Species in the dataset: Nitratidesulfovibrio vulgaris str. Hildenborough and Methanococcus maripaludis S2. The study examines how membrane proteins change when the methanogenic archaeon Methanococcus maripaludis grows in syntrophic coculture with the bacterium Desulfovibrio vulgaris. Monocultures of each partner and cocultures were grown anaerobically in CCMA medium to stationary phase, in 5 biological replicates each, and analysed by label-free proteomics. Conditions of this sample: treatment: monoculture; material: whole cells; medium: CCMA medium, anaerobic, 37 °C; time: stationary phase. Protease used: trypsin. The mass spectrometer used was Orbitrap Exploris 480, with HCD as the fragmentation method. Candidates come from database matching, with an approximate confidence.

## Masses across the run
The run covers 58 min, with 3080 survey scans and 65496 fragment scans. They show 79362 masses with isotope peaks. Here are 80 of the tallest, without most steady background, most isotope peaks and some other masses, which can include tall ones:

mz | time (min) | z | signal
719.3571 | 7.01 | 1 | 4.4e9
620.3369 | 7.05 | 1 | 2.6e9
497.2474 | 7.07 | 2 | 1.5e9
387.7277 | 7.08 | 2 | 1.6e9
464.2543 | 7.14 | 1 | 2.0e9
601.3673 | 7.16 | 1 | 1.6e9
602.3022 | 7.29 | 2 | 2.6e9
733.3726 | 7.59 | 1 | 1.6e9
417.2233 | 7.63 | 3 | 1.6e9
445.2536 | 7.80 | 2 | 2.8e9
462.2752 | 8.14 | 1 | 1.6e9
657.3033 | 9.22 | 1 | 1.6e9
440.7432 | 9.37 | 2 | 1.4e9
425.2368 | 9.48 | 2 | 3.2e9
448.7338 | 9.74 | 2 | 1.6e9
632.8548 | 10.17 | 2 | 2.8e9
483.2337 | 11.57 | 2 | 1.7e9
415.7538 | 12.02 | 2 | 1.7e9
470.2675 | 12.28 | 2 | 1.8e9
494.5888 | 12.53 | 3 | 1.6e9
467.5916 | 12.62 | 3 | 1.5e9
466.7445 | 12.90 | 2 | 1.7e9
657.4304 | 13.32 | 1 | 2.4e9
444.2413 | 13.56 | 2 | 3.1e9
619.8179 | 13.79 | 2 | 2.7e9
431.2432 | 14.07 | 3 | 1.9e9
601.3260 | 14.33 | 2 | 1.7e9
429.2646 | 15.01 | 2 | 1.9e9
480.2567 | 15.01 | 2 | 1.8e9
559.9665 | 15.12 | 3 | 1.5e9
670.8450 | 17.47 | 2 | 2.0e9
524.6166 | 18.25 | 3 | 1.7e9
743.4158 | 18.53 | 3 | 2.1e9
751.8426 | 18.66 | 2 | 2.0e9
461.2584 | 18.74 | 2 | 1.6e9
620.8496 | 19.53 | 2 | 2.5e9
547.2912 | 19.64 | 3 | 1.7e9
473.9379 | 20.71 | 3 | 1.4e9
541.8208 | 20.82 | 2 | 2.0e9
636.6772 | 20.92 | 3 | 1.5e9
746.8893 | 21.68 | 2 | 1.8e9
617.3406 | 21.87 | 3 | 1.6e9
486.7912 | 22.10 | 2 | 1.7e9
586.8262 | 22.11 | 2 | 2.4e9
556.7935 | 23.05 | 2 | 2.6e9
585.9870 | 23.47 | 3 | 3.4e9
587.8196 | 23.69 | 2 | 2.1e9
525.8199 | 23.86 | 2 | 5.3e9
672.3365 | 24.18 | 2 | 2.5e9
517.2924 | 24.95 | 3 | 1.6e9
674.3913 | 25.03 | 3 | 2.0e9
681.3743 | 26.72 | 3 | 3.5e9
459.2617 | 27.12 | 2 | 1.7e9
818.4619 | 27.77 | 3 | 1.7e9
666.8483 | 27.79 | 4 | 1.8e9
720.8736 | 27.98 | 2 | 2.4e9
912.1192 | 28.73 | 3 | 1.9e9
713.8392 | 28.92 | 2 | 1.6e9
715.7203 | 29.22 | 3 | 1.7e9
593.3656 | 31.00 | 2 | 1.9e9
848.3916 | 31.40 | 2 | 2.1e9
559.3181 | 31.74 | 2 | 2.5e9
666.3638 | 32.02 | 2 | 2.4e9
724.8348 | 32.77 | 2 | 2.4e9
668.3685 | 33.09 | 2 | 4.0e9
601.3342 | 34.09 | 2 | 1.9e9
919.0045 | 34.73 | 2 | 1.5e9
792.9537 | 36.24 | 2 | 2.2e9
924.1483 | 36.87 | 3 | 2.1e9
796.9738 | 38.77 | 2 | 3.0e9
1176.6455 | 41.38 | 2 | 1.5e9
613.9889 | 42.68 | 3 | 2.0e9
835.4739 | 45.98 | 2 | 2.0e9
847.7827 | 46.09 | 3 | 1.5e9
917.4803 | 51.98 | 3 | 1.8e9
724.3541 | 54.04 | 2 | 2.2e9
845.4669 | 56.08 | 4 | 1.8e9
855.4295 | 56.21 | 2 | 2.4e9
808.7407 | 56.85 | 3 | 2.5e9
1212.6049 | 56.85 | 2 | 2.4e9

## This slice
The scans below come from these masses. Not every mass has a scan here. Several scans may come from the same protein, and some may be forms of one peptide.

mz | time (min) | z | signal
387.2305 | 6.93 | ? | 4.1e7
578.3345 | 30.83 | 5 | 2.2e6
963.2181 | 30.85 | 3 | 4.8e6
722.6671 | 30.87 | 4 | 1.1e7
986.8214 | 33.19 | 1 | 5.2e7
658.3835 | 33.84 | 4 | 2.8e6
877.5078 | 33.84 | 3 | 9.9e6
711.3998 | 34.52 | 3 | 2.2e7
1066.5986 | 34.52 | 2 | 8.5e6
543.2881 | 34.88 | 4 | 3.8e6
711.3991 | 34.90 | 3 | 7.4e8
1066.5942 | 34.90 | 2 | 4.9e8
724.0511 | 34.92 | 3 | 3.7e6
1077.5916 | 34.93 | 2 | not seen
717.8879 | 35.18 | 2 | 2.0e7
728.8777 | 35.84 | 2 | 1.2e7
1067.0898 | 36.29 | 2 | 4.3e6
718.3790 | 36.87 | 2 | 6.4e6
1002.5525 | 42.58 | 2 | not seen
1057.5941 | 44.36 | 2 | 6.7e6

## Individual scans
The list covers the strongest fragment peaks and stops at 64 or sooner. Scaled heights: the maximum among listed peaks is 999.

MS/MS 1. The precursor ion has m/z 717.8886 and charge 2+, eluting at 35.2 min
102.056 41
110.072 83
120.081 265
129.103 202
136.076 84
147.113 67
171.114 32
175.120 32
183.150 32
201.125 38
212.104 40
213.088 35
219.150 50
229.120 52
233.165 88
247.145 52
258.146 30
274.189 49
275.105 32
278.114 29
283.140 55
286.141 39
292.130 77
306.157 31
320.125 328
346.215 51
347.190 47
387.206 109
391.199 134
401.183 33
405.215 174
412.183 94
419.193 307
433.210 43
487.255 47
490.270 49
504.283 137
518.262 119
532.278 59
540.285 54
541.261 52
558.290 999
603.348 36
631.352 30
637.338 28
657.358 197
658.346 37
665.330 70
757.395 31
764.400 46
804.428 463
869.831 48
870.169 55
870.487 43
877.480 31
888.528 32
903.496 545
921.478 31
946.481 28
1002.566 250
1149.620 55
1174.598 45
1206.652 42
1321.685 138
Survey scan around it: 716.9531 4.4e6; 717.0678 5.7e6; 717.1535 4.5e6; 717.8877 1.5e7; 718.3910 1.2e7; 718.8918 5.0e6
Peak assignments: y1 = 147.113 | y3 = 347.190 | y5 = 558.290 | y6 = 657.358 | y7 = 804.428 | y8 = 903.496 | y9 = 1002.566 | y11 = 1206.652 | y12 = 1321.685 | b2 = 229.120 | b3 = 286.141 | b4 = 433.210 | b5 = 532.278 | b6 = 631.352 | b8 = 877.480 | y1-H2O = 129.103 | y5-NH3 = 541.261 | a2 = 201.125 | a3 = 258.146 | a4 = 405.215 | a5 = 504.283 | a6 = 603.348 | int PN = 212.104 | int FV-CO = 219.150 | int FV = 247.145 | int PNA = 283.140 | int DGF = 320.125 | int FVV = 346.215 | int PNAE = 412.183 | int DGFV = 419.193 | Imm-E = 102.056 | Imm-F = 120.081
What it could be:
1. IDGFVVFVPNAEK: 0.99

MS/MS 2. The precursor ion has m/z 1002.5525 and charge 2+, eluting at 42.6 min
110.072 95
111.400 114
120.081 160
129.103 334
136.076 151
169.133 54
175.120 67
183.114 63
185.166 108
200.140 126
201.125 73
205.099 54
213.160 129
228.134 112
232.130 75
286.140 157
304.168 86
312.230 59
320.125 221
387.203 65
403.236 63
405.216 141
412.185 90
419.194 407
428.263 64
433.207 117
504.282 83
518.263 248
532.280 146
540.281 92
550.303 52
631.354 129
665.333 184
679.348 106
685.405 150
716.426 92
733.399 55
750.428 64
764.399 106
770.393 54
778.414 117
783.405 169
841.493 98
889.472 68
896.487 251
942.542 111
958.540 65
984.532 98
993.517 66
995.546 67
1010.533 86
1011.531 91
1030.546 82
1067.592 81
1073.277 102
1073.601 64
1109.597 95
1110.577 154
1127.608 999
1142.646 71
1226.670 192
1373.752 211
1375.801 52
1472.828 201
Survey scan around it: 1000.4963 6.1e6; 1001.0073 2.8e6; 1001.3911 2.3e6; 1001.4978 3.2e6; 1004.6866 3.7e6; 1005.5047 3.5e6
Relative to scan 1, this peptide measures about 569.33 Da heavier. Recurring here: that scan's b3, b4, b5 and b6. Moved by the same mass: that scan's y1 to 716.426 (y7 here), y5 to 1127.608 (y11 here), y6 to 1226.670 (y12 here), y7 to 1373.752 (y13 here), y8 to 1472.828 (y14 here).
Peak assignments: y2 = 232.130 | y7 = 716.426 | y10 = 1030.546 | y11 = 1127.608 | y12 = 1226.670 | y13 = 1373.752 | y14 = 1472.828 | b3 = 286.140 | b4 = 433.207 | b5 = 532.280 | b6 = 631.354 | b7 = 778.414 | y11-H2O = 1109.597 | y11-NH3 = 1110.577 | a2 = 201.125 | a4 = 405.216 | a5 = 504.282 | int GFV = 304.168 | int DGF = 320.125 | int GFVV = 403.236 | int PNAE = 412.185 | int DGFV = 419.194 | int PNAEK = 540.281 | Imm-F = 120.081
What it could be:
1. IDGFVVFVPNAEKGSVINV: 0.99

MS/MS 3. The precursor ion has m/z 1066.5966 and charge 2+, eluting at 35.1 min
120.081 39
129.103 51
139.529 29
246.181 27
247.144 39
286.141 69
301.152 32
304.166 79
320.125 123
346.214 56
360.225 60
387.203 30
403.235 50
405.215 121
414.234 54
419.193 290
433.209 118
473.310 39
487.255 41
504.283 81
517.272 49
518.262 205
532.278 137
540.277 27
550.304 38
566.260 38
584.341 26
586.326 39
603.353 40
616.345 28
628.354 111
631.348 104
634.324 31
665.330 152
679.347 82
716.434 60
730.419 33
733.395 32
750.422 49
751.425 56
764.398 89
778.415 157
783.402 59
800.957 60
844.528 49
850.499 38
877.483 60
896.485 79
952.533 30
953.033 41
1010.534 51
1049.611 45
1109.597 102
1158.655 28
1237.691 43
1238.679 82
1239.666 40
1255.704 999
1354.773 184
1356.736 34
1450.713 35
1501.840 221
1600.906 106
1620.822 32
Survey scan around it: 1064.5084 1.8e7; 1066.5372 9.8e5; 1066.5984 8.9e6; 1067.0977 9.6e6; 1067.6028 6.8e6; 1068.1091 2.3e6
Against scan 2, the neutral mass is about 128.09 Da heavier. Recurring here: scan 2's b3, b4, b5, b6 and b7. Shifted by that mass: scan 2's y2 to 360.225 (y3 here), y7 to 844.528 (y8 here), y10 to 1158.655 (y11 here), y11 to 1255.704 (y12 here), y12 to 1354.773 (y13 here).
Peak assignments: y2 = 246.181 | y3 = 360.225 | y4 = 473.310 | y7 = 716.434 | y8 = 844.528 | y11 = 1158.655 | y12 = 1255.704 | y12^2 = 628.354 | y13 = 1354.773 | y14 = 1501.840 | y14^2 = 751.425 | y15 = 1600.906 | y15^2 = 800.957 | y16^2 = 850.499 | y18^2 = 952.533 | b3 = 286.141 | b4 = 433.209 | b5 = 532.278 | b6 = 631.348 | b7 = 778.415 | b8 = 877.483 | y1-H2O = 129.103 | y12-H2O = 1237.691 | y12-NH3 = 1238.679 | a4 = 405.215 | a5 = 504.283 | a6 = 603.353 | a7 = 750.422 | int FV = 247.144 | int GFV = 304.166 | int DGF = 320.125 | int FVV = 346.214 | int GFVV = 403.235 | int SVIN = 414.234 | int DGFV = 419.193 | int PNAEK = 540.277 | Imm-F = 120.081 | y18^2+i = 953.033
What it could be:
1. IDGFVVFVPNAEKGSVINVK: 0.99

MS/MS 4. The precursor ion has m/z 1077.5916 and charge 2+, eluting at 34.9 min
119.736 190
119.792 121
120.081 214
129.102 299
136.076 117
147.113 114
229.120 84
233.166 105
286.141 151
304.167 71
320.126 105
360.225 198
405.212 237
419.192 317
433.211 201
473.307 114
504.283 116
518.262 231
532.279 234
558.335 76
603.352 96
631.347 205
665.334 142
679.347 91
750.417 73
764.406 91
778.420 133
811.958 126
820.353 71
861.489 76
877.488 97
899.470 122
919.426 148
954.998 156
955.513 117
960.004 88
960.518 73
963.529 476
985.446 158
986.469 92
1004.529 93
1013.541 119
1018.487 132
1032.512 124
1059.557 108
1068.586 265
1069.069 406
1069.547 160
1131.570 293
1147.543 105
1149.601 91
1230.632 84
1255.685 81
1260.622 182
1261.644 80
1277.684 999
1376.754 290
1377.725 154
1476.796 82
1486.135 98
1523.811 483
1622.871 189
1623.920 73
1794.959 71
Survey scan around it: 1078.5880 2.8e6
Relative to scan 3, the neutral mass is about 21.99 Da heavier. Recurring here: scan 3's b3, b4, b5, b6, b7, b8, y3 and y4. Shifted by that mass, divided by the ion's charge: that scan's y12 to 1277.684, y13 to 1376.754, y14 to 1523.811, y15 to 1622.871, y15^2 to 811.958.
Peak assignments: y1 = 147.113 | y3 = 360.225 | y4 = 473.307 | y12 = 1277.684 | y13 = 1376.754 | y14 = 1523.811 | y15 = 1622.871 | y15^2 = 811.958 | y16^2 = 861.489 | y18^2 = 963.529 | b2 = 229.120 | b3 = 286.141 | b4 = 433.211 | b5 = 532.279 | b6 = 631.347 | b7 = 778.420 | b8 = 877.488 | b17 = 1794.959 | b18^2 = 954.998 | b19^2 = 1004.529 | y1-H2O = 129.102 | a4 = 405.212 | a5 = 504.283 | a6 = 603.352 | a7 = 750.417 | p-H2O^2 = 1068.586 | p-NH3^2 = 1069.069 | int GFV = 304.167 | int DGF = 320.126 | int DGFV = 419.192 | Imm-F = 120.081
What it could be:
1. IDGFVVFVPNAEKGSVINVK with a sodium ion in place of a proton (+21.982 Da); the site is not settled: 0.90

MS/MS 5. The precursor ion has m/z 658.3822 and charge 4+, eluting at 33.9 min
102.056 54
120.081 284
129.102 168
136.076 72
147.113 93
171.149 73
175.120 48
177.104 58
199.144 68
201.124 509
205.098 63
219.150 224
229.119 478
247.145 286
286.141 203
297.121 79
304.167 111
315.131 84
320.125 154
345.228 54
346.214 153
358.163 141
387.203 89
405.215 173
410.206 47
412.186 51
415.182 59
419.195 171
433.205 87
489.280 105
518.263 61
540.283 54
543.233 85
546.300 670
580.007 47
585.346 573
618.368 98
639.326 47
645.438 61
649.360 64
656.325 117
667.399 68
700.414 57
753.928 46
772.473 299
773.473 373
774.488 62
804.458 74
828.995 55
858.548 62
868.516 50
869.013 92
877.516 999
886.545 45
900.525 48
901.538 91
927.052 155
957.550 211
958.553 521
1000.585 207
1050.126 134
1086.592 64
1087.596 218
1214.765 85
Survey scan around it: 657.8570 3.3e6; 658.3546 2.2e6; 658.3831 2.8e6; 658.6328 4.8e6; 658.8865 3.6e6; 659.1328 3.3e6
Relative to scan 3, the neutral mass is about 498.32 Da heavier. Recurring here: that scan's b3 and b4. Moved by the same mass, divided by the ion's charge: scan 3's y3 to 858.548 (y8 here), y7 to 1214.765 (y12 here), y12^2 to 877.516 (y17^2 here), y14^2 to 1000.585 (y19^2 here), y15^2 to 1050.126 (y20^2 here).
Peak assignments: y1 = 147.113 | y6 = 645.438 | y8 = 858.548 | y12 = 1214.765 | y16^2 = 828.995 | y17^2 = 877.516 | y17^3 = 585.346 | y18^2 = 927.052 | y18^3 = 618.368 | y19^2 = 1000.585 | y19^3 = 667.399 | y20^2 = 1050.126 | y20^3 = 700.414 | b2 = 229.119 | b3 = 286.141 | b4 = 433.205 | y1-H2O = 129.102 | y17-H2O^2 = 868.516 | y17-NH3^2 = 869.013 | a2 = 201.124 | a4 = 405.215 | int VV-CO = 171.149 | int GF-CO = 177.104 | int VV = 199.144 | int GF = 205.098 | int FV-CO = 219.150 | int FV = 247.145 | int NAE-H2O = 297.121 | int GFV = 304.167 | int NAE = 315.131 | int DGF = 320.125 | int FVV = 346.214 | int PNAE = 412.186 | int DGFV = 419.195 | int PNAEK = 540.283 | Imm-E = 102.056 | Imm-F = 120.081
What it could be:
1. IDGFVVFVPNAEKGSVINVKVTAVK: 0.99
Probably mixed in: DLEGQLLGGSGLR (2+), giving y1 = 175.120 | y3 = 345.228 | b3 = 358.163 | b4 = 415.182 | y5 = 489.280 | y6 = 546.300 | b6 = 656.325 | y8 = 772.473 | y9 = 900.525 | y10 = 957.550 | y11 = 1086.592

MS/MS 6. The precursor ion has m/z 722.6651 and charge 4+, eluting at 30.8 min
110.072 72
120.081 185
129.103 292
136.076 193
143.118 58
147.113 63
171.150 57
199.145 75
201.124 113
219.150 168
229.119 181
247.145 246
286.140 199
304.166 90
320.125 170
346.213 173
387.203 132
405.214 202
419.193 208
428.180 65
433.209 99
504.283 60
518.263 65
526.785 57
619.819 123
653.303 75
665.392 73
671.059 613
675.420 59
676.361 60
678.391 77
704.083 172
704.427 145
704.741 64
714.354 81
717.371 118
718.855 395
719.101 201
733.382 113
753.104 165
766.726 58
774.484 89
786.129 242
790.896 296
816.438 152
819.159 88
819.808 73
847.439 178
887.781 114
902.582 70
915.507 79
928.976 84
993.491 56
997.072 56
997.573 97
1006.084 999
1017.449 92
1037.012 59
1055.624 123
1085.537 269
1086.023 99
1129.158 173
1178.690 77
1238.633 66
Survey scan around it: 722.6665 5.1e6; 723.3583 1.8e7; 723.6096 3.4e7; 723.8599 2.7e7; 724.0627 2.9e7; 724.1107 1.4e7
Compared with scan 5, the neutral mass is about 257.13 Da heavier. The peaks in common include that scan's b2, b3, b4 and y1. Moved by the same mass, divided by the ion's charge: that scan's y6 to 902.582 (y8 here), y17^2 to 1006.084 (y19^2 here), y17^3 to 671.059 (y19^3 here), y18^2 to 1055.624 (y20^2 here), y18^3 to 704.083 (y20^3 here).
Peak assignments: y1 = 147.113 | y7 = 774.484 | y8 = 902.582 | y19^2 = 1006.084 | y19^3 = 671.059 | y20^2 = 1055.624 | y20^3 = 704.083 | y21^2 = 1129.158 | y21^3 = 753.104 | y22^2 = 1178.690 | y22^3 = 786.129 | y23^3 = 819.159 | b2 = 229.119 | b3 = 286.140 | b4 = 433.209 | y1-H2O = 129.103 | y19-H2O^2 = 997.072 | y19-NH3^2 = 997.573 | a2 = 201.124 | a4 = 405.214 | int VV-CO = 171.150 | int VV = 199.145 | int FV-CO = 219.150 | int FV = 247.145 | int GFV = 304.166 | int DGF = 320.125 | int FVV = 346.213 | int DGFV = 419.193 | Imm-F = 120.081
What it could be:
1. IDGFVVFVPNAEKGSVINVKVTAVKEK: 0.90
Probably mixed in: QTTDFKPSEYLDNIGEHVVGHNYVK (4+), giving y6 = 717.371 | y7 = 816.438 | y8 = 915.507 | y11 = 1238.633

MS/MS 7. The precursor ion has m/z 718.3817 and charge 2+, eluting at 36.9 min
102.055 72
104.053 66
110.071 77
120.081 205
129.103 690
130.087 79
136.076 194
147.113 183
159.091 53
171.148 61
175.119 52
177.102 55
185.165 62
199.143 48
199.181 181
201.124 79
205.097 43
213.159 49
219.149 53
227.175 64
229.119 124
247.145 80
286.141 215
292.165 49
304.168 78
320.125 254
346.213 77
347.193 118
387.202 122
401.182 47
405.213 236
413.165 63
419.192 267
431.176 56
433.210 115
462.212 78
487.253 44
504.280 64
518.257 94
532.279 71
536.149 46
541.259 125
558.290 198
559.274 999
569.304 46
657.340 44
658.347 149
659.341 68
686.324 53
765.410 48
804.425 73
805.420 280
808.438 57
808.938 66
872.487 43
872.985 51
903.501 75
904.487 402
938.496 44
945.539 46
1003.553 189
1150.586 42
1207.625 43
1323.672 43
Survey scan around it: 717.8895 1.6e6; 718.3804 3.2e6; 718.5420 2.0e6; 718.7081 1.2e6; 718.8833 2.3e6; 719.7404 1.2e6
Compared with scan 1, the neutral mass is about 0.99 Da heavier. The peaks in common include that scan's b2, b3, b4, b5, y1 and y3. Shifted by that mass: that scan's y5 to 559.274, y6 to 658.347, y7 to 805.420, y8 to 904.487, y9 to 1003.553.
Peak assignments: y1 = 147.113 | y3 = 347.193 | y4 = 462.212 | y5 = 559.274 | y6 = 658.347 | y7 = 805.420 | y8 = 904.487 | y9 = 1003.553 | y11 = 1207.625 | b2 = 229.119 | b3 = 286.141 | b4 = 433.210 | b5 = 532.279 | y1-H2O = 129.103 | y1-NH3 = 130.087 | y5-H2O = 541.259 | a2 = 201.124 | a4 = 405.213 | a5 = 504.280 | int VV-CO = 171.148 | int GF-CO = 177.102 | int VV = 199.143 | int GF = 205.097 | int FV-CO = 219.149 | int FV = 247.145 | int GFV = 304.168 | int DGF = 320.125 | int FVV = 346.213 | int PN(deam)AE = 413.165 | int DGFV = 419.192 | Imm-E = 102.055 | Imm-F = 120.081
What it could be:
1. IDGFVVFVPN(deam)AEK: 0.98

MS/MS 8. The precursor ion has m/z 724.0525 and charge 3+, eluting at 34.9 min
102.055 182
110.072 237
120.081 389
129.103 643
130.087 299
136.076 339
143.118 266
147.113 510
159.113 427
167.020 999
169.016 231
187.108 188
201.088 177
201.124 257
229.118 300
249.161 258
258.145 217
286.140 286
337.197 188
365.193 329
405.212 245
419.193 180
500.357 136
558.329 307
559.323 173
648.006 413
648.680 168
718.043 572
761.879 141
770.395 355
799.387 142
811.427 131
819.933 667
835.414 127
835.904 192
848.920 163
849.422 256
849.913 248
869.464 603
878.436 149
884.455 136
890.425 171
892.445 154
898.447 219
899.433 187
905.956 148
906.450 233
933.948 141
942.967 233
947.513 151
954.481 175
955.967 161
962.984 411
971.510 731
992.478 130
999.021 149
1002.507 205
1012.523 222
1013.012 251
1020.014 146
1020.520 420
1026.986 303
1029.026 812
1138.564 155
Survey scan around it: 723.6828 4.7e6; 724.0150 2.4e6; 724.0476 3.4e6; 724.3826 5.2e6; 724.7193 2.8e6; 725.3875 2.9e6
Against scan 3, the neutral mass is about 37.96 Da heavier. Shared peaks include that scan's b3. Shifted by that mass, divided by the ion's charge: scan 3's y14^2 to 770.395, y15^2 to 819.933, y16^2 to 869.464, y18^2 to 971.510.
Peak assignments: y1 = 147.113 | y14^2 = 770.395 | y15^2 = 819.933 | y16^2 = 869.464 | y18^2 = 971.510 | y19^2 = 1029.026 | b2 = 229.118 | b3 = 286.140 | b16^2 = 849.422 | b17^2 = 905.956 | b18^2 = 962.984 | b19^2 = 1012.523 | y1-H2O = 129.103 | y1-NH3 = 130.087 | y14-NH3^2 = 761.879 | y15-NH3^2 = 811.427 | y19-H2O^2 = 1020.014 | y19-NH3^2 = 1020.520 | b18-NH3^2 = 954.481 | a2 = 201.124 | a3 = 258.145 | p-H2O^3 = 718.043 | int SV-CO = 159.113 | int SV = 187.108 | int DGFV = 419.193 | Imm-F = 120.081 | b17^2+i = 906.450
What it could be:
1. IDGFVVFVPNAEKGSVINVK, carrying a potassium ion in place of a proton (+37.956 Da) at an undetermined site: 0.90

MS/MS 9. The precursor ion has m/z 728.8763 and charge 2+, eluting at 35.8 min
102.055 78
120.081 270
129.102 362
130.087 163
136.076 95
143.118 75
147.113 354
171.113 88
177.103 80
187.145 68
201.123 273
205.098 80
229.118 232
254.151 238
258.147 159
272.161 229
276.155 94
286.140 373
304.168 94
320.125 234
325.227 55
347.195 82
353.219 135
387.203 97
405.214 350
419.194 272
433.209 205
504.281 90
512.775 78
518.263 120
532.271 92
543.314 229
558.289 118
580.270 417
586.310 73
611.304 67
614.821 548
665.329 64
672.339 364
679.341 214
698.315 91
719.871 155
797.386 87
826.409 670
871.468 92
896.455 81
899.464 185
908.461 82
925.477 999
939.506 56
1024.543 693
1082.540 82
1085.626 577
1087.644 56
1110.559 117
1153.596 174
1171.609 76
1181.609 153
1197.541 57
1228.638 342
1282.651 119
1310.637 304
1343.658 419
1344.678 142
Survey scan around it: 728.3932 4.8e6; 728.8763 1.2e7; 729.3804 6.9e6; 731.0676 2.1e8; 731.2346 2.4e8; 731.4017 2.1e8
Peak assignments: no ion series assigned
What it could be: unassigned

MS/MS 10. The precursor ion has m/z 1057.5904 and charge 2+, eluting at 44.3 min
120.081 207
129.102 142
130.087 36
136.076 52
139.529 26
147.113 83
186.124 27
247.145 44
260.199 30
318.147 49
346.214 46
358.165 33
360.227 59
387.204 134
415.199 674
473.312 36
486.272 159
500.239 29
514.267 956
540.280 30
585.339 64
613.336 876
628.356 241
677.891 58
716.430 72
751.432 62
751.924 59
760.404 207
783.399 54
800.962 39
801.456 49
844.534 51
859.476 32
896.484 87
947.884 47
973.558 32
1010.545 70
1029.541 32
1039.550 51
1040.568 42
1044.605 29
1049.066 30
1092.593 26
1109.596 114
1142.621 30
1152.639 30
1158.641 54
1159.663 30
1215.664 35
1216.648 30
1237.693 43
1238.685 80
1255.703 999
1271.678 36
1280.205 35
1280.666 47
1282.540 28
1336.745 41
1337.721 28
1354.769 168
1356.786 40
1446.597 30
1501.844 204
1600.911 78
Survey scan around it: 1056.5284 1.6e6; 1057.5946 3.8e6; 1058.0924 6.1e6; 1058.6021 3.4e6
Relative to scan 3, the neutral mass is about 18.01 Da lighter. Recurring here: that scan's y11, y12, y12^2, y13, y14, y14^2, y15 and y15^2. Moved by the same mass: scan 3's b4 to 415.199, b5 to 514.267, b6 to 613.336, b7 to 760.404, b8 to 859.476.
Peak assignments: y1 = 147.113 | y3 = 360.227 | y4 = 473.312 | y7 = 716.430 | y8 = 844.534 | y9 = 973.558 | y10 = 1044.605 | y11 = 1158.641 | y12 = 1255.703 | y12^2 = 628.356 | y13 = 1354.769 | y13^2 = 677.891 | y14 = 1501.844 | y14^2 = 751.432 | y15 = 1600.911 | y15^2 = 800.962 | b4 = 415.199 | b5 = 514.267 | b6 = 613.336 | b7 = 760.404 | b8 = 859.476 | y1-H2O = 129.102 | y1-NH3 = 130.087 | y12-H2O = 1237.693 | y12-NH3 = 1238.685 | y13-H2O = 1336.745 | a4 = 387.204 | a5 = 486.272 | a6 = 585.339 | p-NH3^2 = 1049.066 | int KG = 186.124 | int FV = 247.145 | int FVV = 346.214 | int PNAEK = 540.280 | Imm-F = 120.081
What it could be:
1. ID(-h2o)GFVVFVPNAEKGSVINVK: 0.85

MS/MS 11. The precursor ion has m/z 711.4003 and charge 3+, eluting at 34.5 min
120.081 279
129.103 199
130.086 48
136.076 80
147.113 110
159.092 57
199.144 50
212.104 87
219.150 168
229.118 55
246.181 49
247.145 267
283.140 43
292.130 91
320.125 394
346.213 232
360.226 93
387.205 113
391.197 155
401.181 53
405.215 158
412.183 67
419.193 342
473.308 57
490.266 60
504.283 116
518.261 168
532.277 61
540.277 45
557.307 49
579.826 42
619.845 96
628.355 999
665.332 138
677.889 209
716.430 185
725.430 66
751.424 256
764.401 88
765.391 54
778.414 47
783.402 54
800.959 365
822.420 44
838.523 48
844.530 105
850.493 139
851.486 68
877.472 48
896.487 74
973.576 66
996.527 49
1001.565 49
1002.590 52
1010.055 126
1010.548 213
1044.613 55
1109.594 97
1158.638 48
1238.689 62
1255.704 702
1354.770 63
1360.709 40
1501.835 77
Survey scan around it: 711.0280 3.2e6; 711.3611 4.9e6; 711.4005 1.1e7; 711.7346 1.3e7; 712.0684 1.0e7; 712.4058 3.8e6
The same neutral mass as scan 3, at another charge. The peaks in common include scan 3's y8, y12, y12^2, y13, y14, y14^2, y15^2 and y16^2.
Peak assignments: y1 = 147.113 | y2 = 246.181 | y3 = 360.226 | y4 = 473.308 | y7 = 716.430 | y8 = 844.530 | y9 = 973.576 | y10 = 1044.613 | y11^2 = 579.826 | y12 = 1255.704 | y12^2 = 628.355 | y13 = 1354.770 | y13^2 = 677.889 | y14 = 1501.835 | y14^2 = 751.424 | y15^2 = 800.959 | y16^2 = 850.493 | y19^2 = 1010.055 | b2 = 229.118 | b5 = 532.277 | b7 = 778.414 | y1-H2O = 129.103 | y1-NH3 = 130.086 | y12-NH3^2 = 619.845 | a5 = 504.283 | int VV = 199.144 | int PN = 212.104 | int FV-CO = 219.150 | int FV = 247.145 | int PNA = 283.140 | int DGF = 320.125 | int FVV = 346.213 | int PNAE = 412.183 | int DGFV = 419.193 | int PNAEK = 540.277 | Imm-F = 120.081 | y19^2+i = 1010.548
What it could be:
1. IDGFVVFVPNAEKGSVINVK: 0.99

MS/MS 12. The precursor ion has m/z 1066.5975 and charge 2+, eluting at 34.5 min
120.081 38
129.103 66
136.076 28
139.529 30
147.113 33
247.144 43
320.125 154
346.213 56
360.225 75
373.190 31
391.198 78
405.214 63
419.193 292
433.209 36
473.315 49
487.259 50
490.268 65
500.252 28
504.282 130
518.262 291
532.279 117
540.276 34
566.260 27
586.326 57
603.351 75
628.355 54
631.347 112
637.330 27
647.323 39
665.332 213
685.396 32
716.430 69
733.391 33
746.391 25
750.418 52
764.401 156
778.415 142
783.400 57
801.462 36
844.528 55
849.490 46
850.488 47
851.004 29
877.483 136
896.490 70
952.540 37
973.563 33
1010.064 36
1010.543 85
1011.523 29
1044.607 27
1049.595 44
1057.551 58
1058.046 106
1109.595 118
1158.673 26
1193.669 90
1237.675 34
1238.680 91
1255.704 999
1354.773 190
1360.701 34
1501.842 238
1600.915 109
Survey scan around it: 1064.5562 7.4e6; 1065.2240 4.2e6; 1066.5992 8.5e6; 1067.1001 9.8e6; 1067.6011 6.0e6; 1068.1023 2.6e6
The same neutral mass as scan 11, in a different charge state and at about the same time. Shared peaks include that scan's y8, y9, y10, y12, y12^2, y13, y14 and y16^2.
Peak assignments: y1 = 147.113 | y3 = 360.225 | y7 = 716.430 | y8 = 844.528 | y9 = 973.563 | y10 = 1044.607 | y12 = 1255.704 | y12^2 = 628.355 | y13 = 1354.773 | y14 = 1501.842 | y15 = 1600.915 | y16^2 = 850.488 | y18^2 = 952.540 | b4 = 433.209 | b5 = 532.279 | b6 = 631.347 | b7 = 778.415 | b8 = 877.483 | y1-H2O = 129.103 | y12-NH3 = 1238.680 | a4 = 405.214 | a5 = 504.282 | a6 = 603.351 | a7 = 750.418 | a8 = 849.490 | int FV = 247.144 | int DGF = 320.125 | int FVV = 346.213 | int DGFV = 419.193 | int PNAEK = 540.276 | Imm-F = 120.081
What it could be:
1. IDGFVVFVPNAEKGSVINVK: 0.99

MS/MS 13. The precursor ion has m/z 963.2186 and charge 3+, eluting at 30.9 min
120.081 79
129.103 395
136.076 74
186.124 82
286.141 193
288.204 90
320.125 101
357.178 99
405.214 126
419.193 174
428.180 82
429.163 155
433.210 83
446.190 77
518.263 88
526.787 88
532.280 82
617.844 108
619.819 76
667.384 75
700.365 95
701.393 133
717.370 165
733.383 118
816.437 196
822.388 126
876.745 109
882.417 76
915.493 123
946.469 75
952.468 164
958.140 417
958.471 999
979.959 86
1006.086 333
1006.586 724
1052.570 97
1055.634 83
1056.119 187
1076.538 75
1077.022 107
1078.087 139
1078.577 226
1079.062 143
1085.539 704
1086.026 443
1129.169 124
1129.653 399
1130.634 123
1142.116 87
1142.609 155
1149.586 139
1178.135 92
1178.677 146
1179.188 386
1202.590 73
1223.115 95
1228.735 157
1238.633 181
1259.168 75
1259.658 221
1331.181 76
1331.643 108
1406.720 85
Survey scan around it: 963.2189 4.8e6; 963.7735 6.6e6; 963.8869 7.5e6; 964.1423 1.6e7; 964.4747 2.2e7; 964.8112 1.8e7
Same neutral mass as scan 6, in a different charge state and at about the same time. Shared peaks include that scan's b3, b4, y19^2 and y22^2.
Peak assignments: y19^2 = 1006.086 | y22^2 = 1178.677 | b3 = 286.141 | b4 = 433.210 | b5 = 532.280 | y1-H2O = 129.103 | b13-NH3^2 = 700.365 | a4 = 405.214 | Imm-F = 120.081 | y19^2+i = 1006.586 | y22^2+i = 1179.188
What it could be:
1. IDGFVVFVPNAEKGSVINVKVTAVKEK: 0.60
Probably mixed in: QTTDFKPSEYLDNIGEHVVGHNYVK (3+), giving b4 = 446.190 | y6 = 717.370 | y7 = 816.437 | y9 = 1052.570 | y11 = 1238.633

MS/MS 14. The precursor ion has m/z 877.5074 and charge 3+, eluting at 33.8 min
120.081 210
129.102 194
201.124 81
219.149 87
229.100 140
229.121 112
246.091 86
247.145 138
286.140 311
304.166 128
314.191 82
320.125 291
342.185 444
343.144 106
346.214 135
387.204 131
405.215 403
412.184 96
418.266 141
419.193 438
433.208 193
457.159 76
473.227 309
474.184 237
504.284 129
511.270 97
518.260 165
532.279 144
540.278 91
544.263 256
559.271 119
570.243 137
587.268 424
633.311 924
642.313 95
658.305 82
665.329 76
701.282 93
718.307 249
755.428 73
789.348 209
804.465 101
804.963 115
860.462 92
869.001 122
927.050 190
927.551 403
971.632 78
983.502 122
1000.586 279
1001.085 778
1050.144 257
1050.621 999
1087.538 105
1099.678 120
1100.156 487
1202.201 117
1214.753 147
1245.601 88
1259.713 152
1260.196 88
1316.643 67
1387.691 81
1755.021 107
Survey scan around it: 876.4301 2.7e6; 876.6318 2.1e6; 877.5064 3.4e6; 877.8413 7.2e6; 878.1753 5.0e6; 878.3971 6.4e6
The same neutral mass as scan 5, at another charge and at about the same time. Recurring here: scan 5's b2, b3, b4, y12, y18^2 and y19^2.
Peak assignments: y4 = 418.266 | y9 = 971.632 | y12 = 1214.753 | y18^2 = 927.050 | y19^2 = 1000.586 | b2 = 229.121 | b3 = 286.140 | b4 = 433.208 | b5 = 532.279 | y1-H2O = 129.102 | y17-NH3^2 = 869.001 | a2 = 201.124 | a4 = 405.215 | a5 = 504.284 | Imm-F = 120.081 | y18^2+i = 927.551
What it could be:
1. IDGFVVFVPNAEKGSVINVKVTAVK: 0.90

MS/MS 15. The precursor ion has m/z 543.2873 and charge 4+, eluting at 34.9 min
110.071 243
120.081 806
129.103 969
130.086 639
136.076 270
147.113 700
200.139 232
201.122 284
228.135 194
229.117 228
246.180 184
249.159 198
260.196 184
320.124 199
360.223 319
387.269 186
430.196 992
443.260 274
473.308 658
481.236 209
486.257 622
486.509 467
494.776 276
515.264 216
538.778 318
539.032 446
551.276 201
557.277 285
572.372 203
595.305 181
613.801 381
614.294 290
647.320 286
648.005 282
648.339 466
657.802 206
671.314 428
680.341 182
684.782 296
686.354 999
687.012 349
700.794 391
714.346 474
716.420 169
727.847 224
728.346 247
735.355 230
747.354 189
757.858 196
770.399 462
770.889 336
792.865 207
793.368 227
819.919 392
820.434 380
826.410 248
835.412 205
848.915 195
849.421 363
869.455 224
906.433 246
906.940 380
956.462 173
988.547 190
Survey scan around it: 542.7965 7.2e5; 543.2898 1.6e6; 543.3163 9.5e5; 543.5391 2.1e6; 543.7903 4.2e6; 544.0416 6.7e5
Against scan 12, this peptide measures about 37.94 Da heavier. Recurring here: scan 12's y1, y3 and y7. Moved by the same mass, divided by the ion's charge: scan 12's y12^2 to 647.320, y16^2 to 869.455.
Peak assignments: y1 = 147.113 | y2 = 246.180 | y3 = 360.223 | y4 = 473.308 | y5 = 572.372 | y7 = 716.420 | y12^2 = 647.320 | y14^2 = 770.399 | y15^2 = 819.919 | y16^2 = 869.455 | y18^3 = 648.005 | y18^4 = 486.257 | y19^3 = 686.354 | b2 = 229.117 | b13^2 = 727.847 | b16^2 = 849.421 | y1-H2O = 129.103 | y1-NH3 = 130.086 | b14-H2O^2 = 747.354 | a2 = 201.122 | p-H2O^4 = 538.778 | p-NH3^4 = 539.032 | int DGF = 320.124 | int VFVP = 443.260 | Imm-F = 120.081 | y18^4+i = 486.509 | y18^3+i = 648.339 | b13^2+i = 728.346
What it could be:
1. IDGFVVFVPNAEKGSVINVK plus a calcium ion in place of two protons (+37.947 Da), site not determined: 0.90

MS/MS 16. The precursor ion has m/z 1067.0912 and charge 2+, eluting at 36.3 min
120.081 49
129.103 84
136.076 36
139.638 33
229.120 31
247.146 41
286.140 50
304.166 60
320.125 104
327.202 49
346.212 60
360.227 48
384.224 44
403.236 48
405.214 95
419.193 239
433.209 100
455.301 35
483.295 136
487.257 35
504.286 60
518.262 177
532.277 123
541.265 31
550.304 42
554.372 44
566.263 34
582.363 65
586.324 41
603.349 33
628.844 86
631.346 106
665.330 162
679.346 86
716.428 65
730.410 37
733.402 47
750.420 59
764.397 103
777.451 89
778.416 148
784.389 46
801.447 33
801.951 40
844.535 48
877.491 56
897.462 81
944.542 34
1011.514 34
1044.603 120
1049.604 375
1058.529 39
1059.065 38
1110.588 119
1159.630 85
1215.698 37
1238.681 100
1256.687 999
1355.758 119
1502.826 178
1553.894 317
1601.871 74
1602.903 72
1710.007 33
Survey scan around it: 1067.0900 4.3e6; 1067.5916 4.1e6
Compared with scan 12, the neutral mass is about 0.99 Da heavier. Recurring here: that scan's b5, b6, b7, b8, y3, y7, y8 and y10. Shifted by that mass, divided by the ion's charge: that scan's y12 to 1256.687, y12^2 to 628.844, y13 to 1355.758, y14 to 1502.826, y15 to 1601.871.
Peak assignments: y3 = 360.227 | y7 = 716.428 | y8 = 844.535 | y10 = 1044.603 | y11 = 1159.630 | y12 = 1256.687 | y12^2 = 628.844 | y13 = 1355.758 | y14 = 1502.826 | y15 = 1601.871 | y15^2 = 801.447 | b2 = 229.120 | b3 = 286.140 | b4 = 433.209 | b5 = 532.277 | b6 = 631.346 | b7 = 778.416 | b8 = 877.491 | y1-H2O = 129.103 | y4-H2O = 455.301 | y12-H2O = 1238.681 | a4 = 405.214 | a5 = 504.286 | a6 = 603.349 | a7 = 750.420 | int FV = 247.146 | int GFV = 304.166 | int DGF = 320.125 | int VIN = 327.202 | int FVV = 346.212 | int GFVV = 403.236 | int DGFV = 419.193 | int PN(deam)AEK = 541.265 | Imm-F = 120.081 | y15^2+i = 801.951
What it could be:
1. IDGFVVFVPN(deam)AEKGSVINVK: 0.99

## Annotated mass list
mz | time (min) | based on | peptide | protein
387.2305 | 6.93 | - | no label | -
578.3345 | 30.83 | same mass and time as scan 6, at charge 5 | IDGFVVFVPNAEKGSVINVKVTAVKEK | TRAM domain-containing protein (Q6M142)
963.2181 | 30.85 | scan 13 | IDGFVVFVPNAEKGSVINVKVTAVKEK (uncertain) | TRAM domain-containing protein (Q6M142), if the peptide is right
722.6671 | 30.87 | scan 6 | IDGFVVFVPNAEKGSVINVKVTAVKEK | TRAM domain-containing protein (Q6M142)
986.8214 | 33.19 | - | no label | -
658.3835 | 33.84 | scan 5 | IDGFVVFVPNAEKGSVINVKVTAVK | TRAM domain-containing protein (Q6M142)
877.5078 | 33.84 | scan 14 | IDGFVVFVPNAEKGSVINVKVTAVK | TRAM domain-containing protein (Q6M142)
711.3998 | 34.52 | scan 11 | IDGFVVFVPNAEKGSVINVK | TRAM domain-containing protein (Q6M142)
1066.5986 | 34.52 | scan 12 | IDGFVVFVPNAEKGSVINVK | TRAM domain-containing protein (Q6M142)
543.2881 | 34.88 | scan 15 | IDGFVVFVPNAEKGSVINVK plus a calcium ion in place of two protons (+37.947 Da), site not determined | TRAM domain-containing protein (Q6M142)
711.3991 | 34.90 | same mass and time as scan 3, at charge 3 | IDGFVVFVPNAEKGSVINVK | TRAM domain-containing protein (Q6M142)
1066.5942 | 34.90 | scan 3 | IDGFVVFVPNAEKGSVINVK | TRAM domain-containing protein (Q6M142)
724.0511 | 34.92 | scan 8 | IDGFVVFVPNAEKGSVINVK with a potassium ion in place of a proton (+37.956 Da); the site is not settled | TRAM domain-containing protein (Q6M142)
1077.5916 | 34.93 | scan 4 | IDGFVVFVPNAEKGSVINVK + a sodium ion in place of a proton (+21.982 Da) (site open) | TRAM domain-containing protein (Q6M142)
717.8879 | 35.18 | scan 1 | IDGFVVFVPNAEK | TRAM domain-containing protein (Q6M142)
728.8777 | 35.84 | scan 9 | no label | -
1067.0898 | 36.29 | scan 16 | IDGFVVFVPN(deam)AEKGSVINVK | TRAM domain-containing protein (Q6M142)
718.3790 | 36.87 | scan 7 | IDGFVVFVPN(deam)AEK | TRAM domain-containing protein (Q6M142)
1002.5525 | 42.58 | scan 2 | IDGFVVFVPNAEKGSVINV | TRAM domain-containing protein (Q6M142)
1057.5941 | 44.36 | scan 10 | ID(-h2o)GFVVFVPNAEKGSVINVK | TRAM domain-containing protein (Q6M142)

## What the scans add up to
- Scans 1, 2, 3, 4, 5, 6, 7, 8, 10, 11, 12, 14, 15 and 16: 5 peptides of TRAM domain-containing protein (MMP0076, Q6M142). These scans cover residues 36-62 of its 69 residues. Scan 13 may belong here too.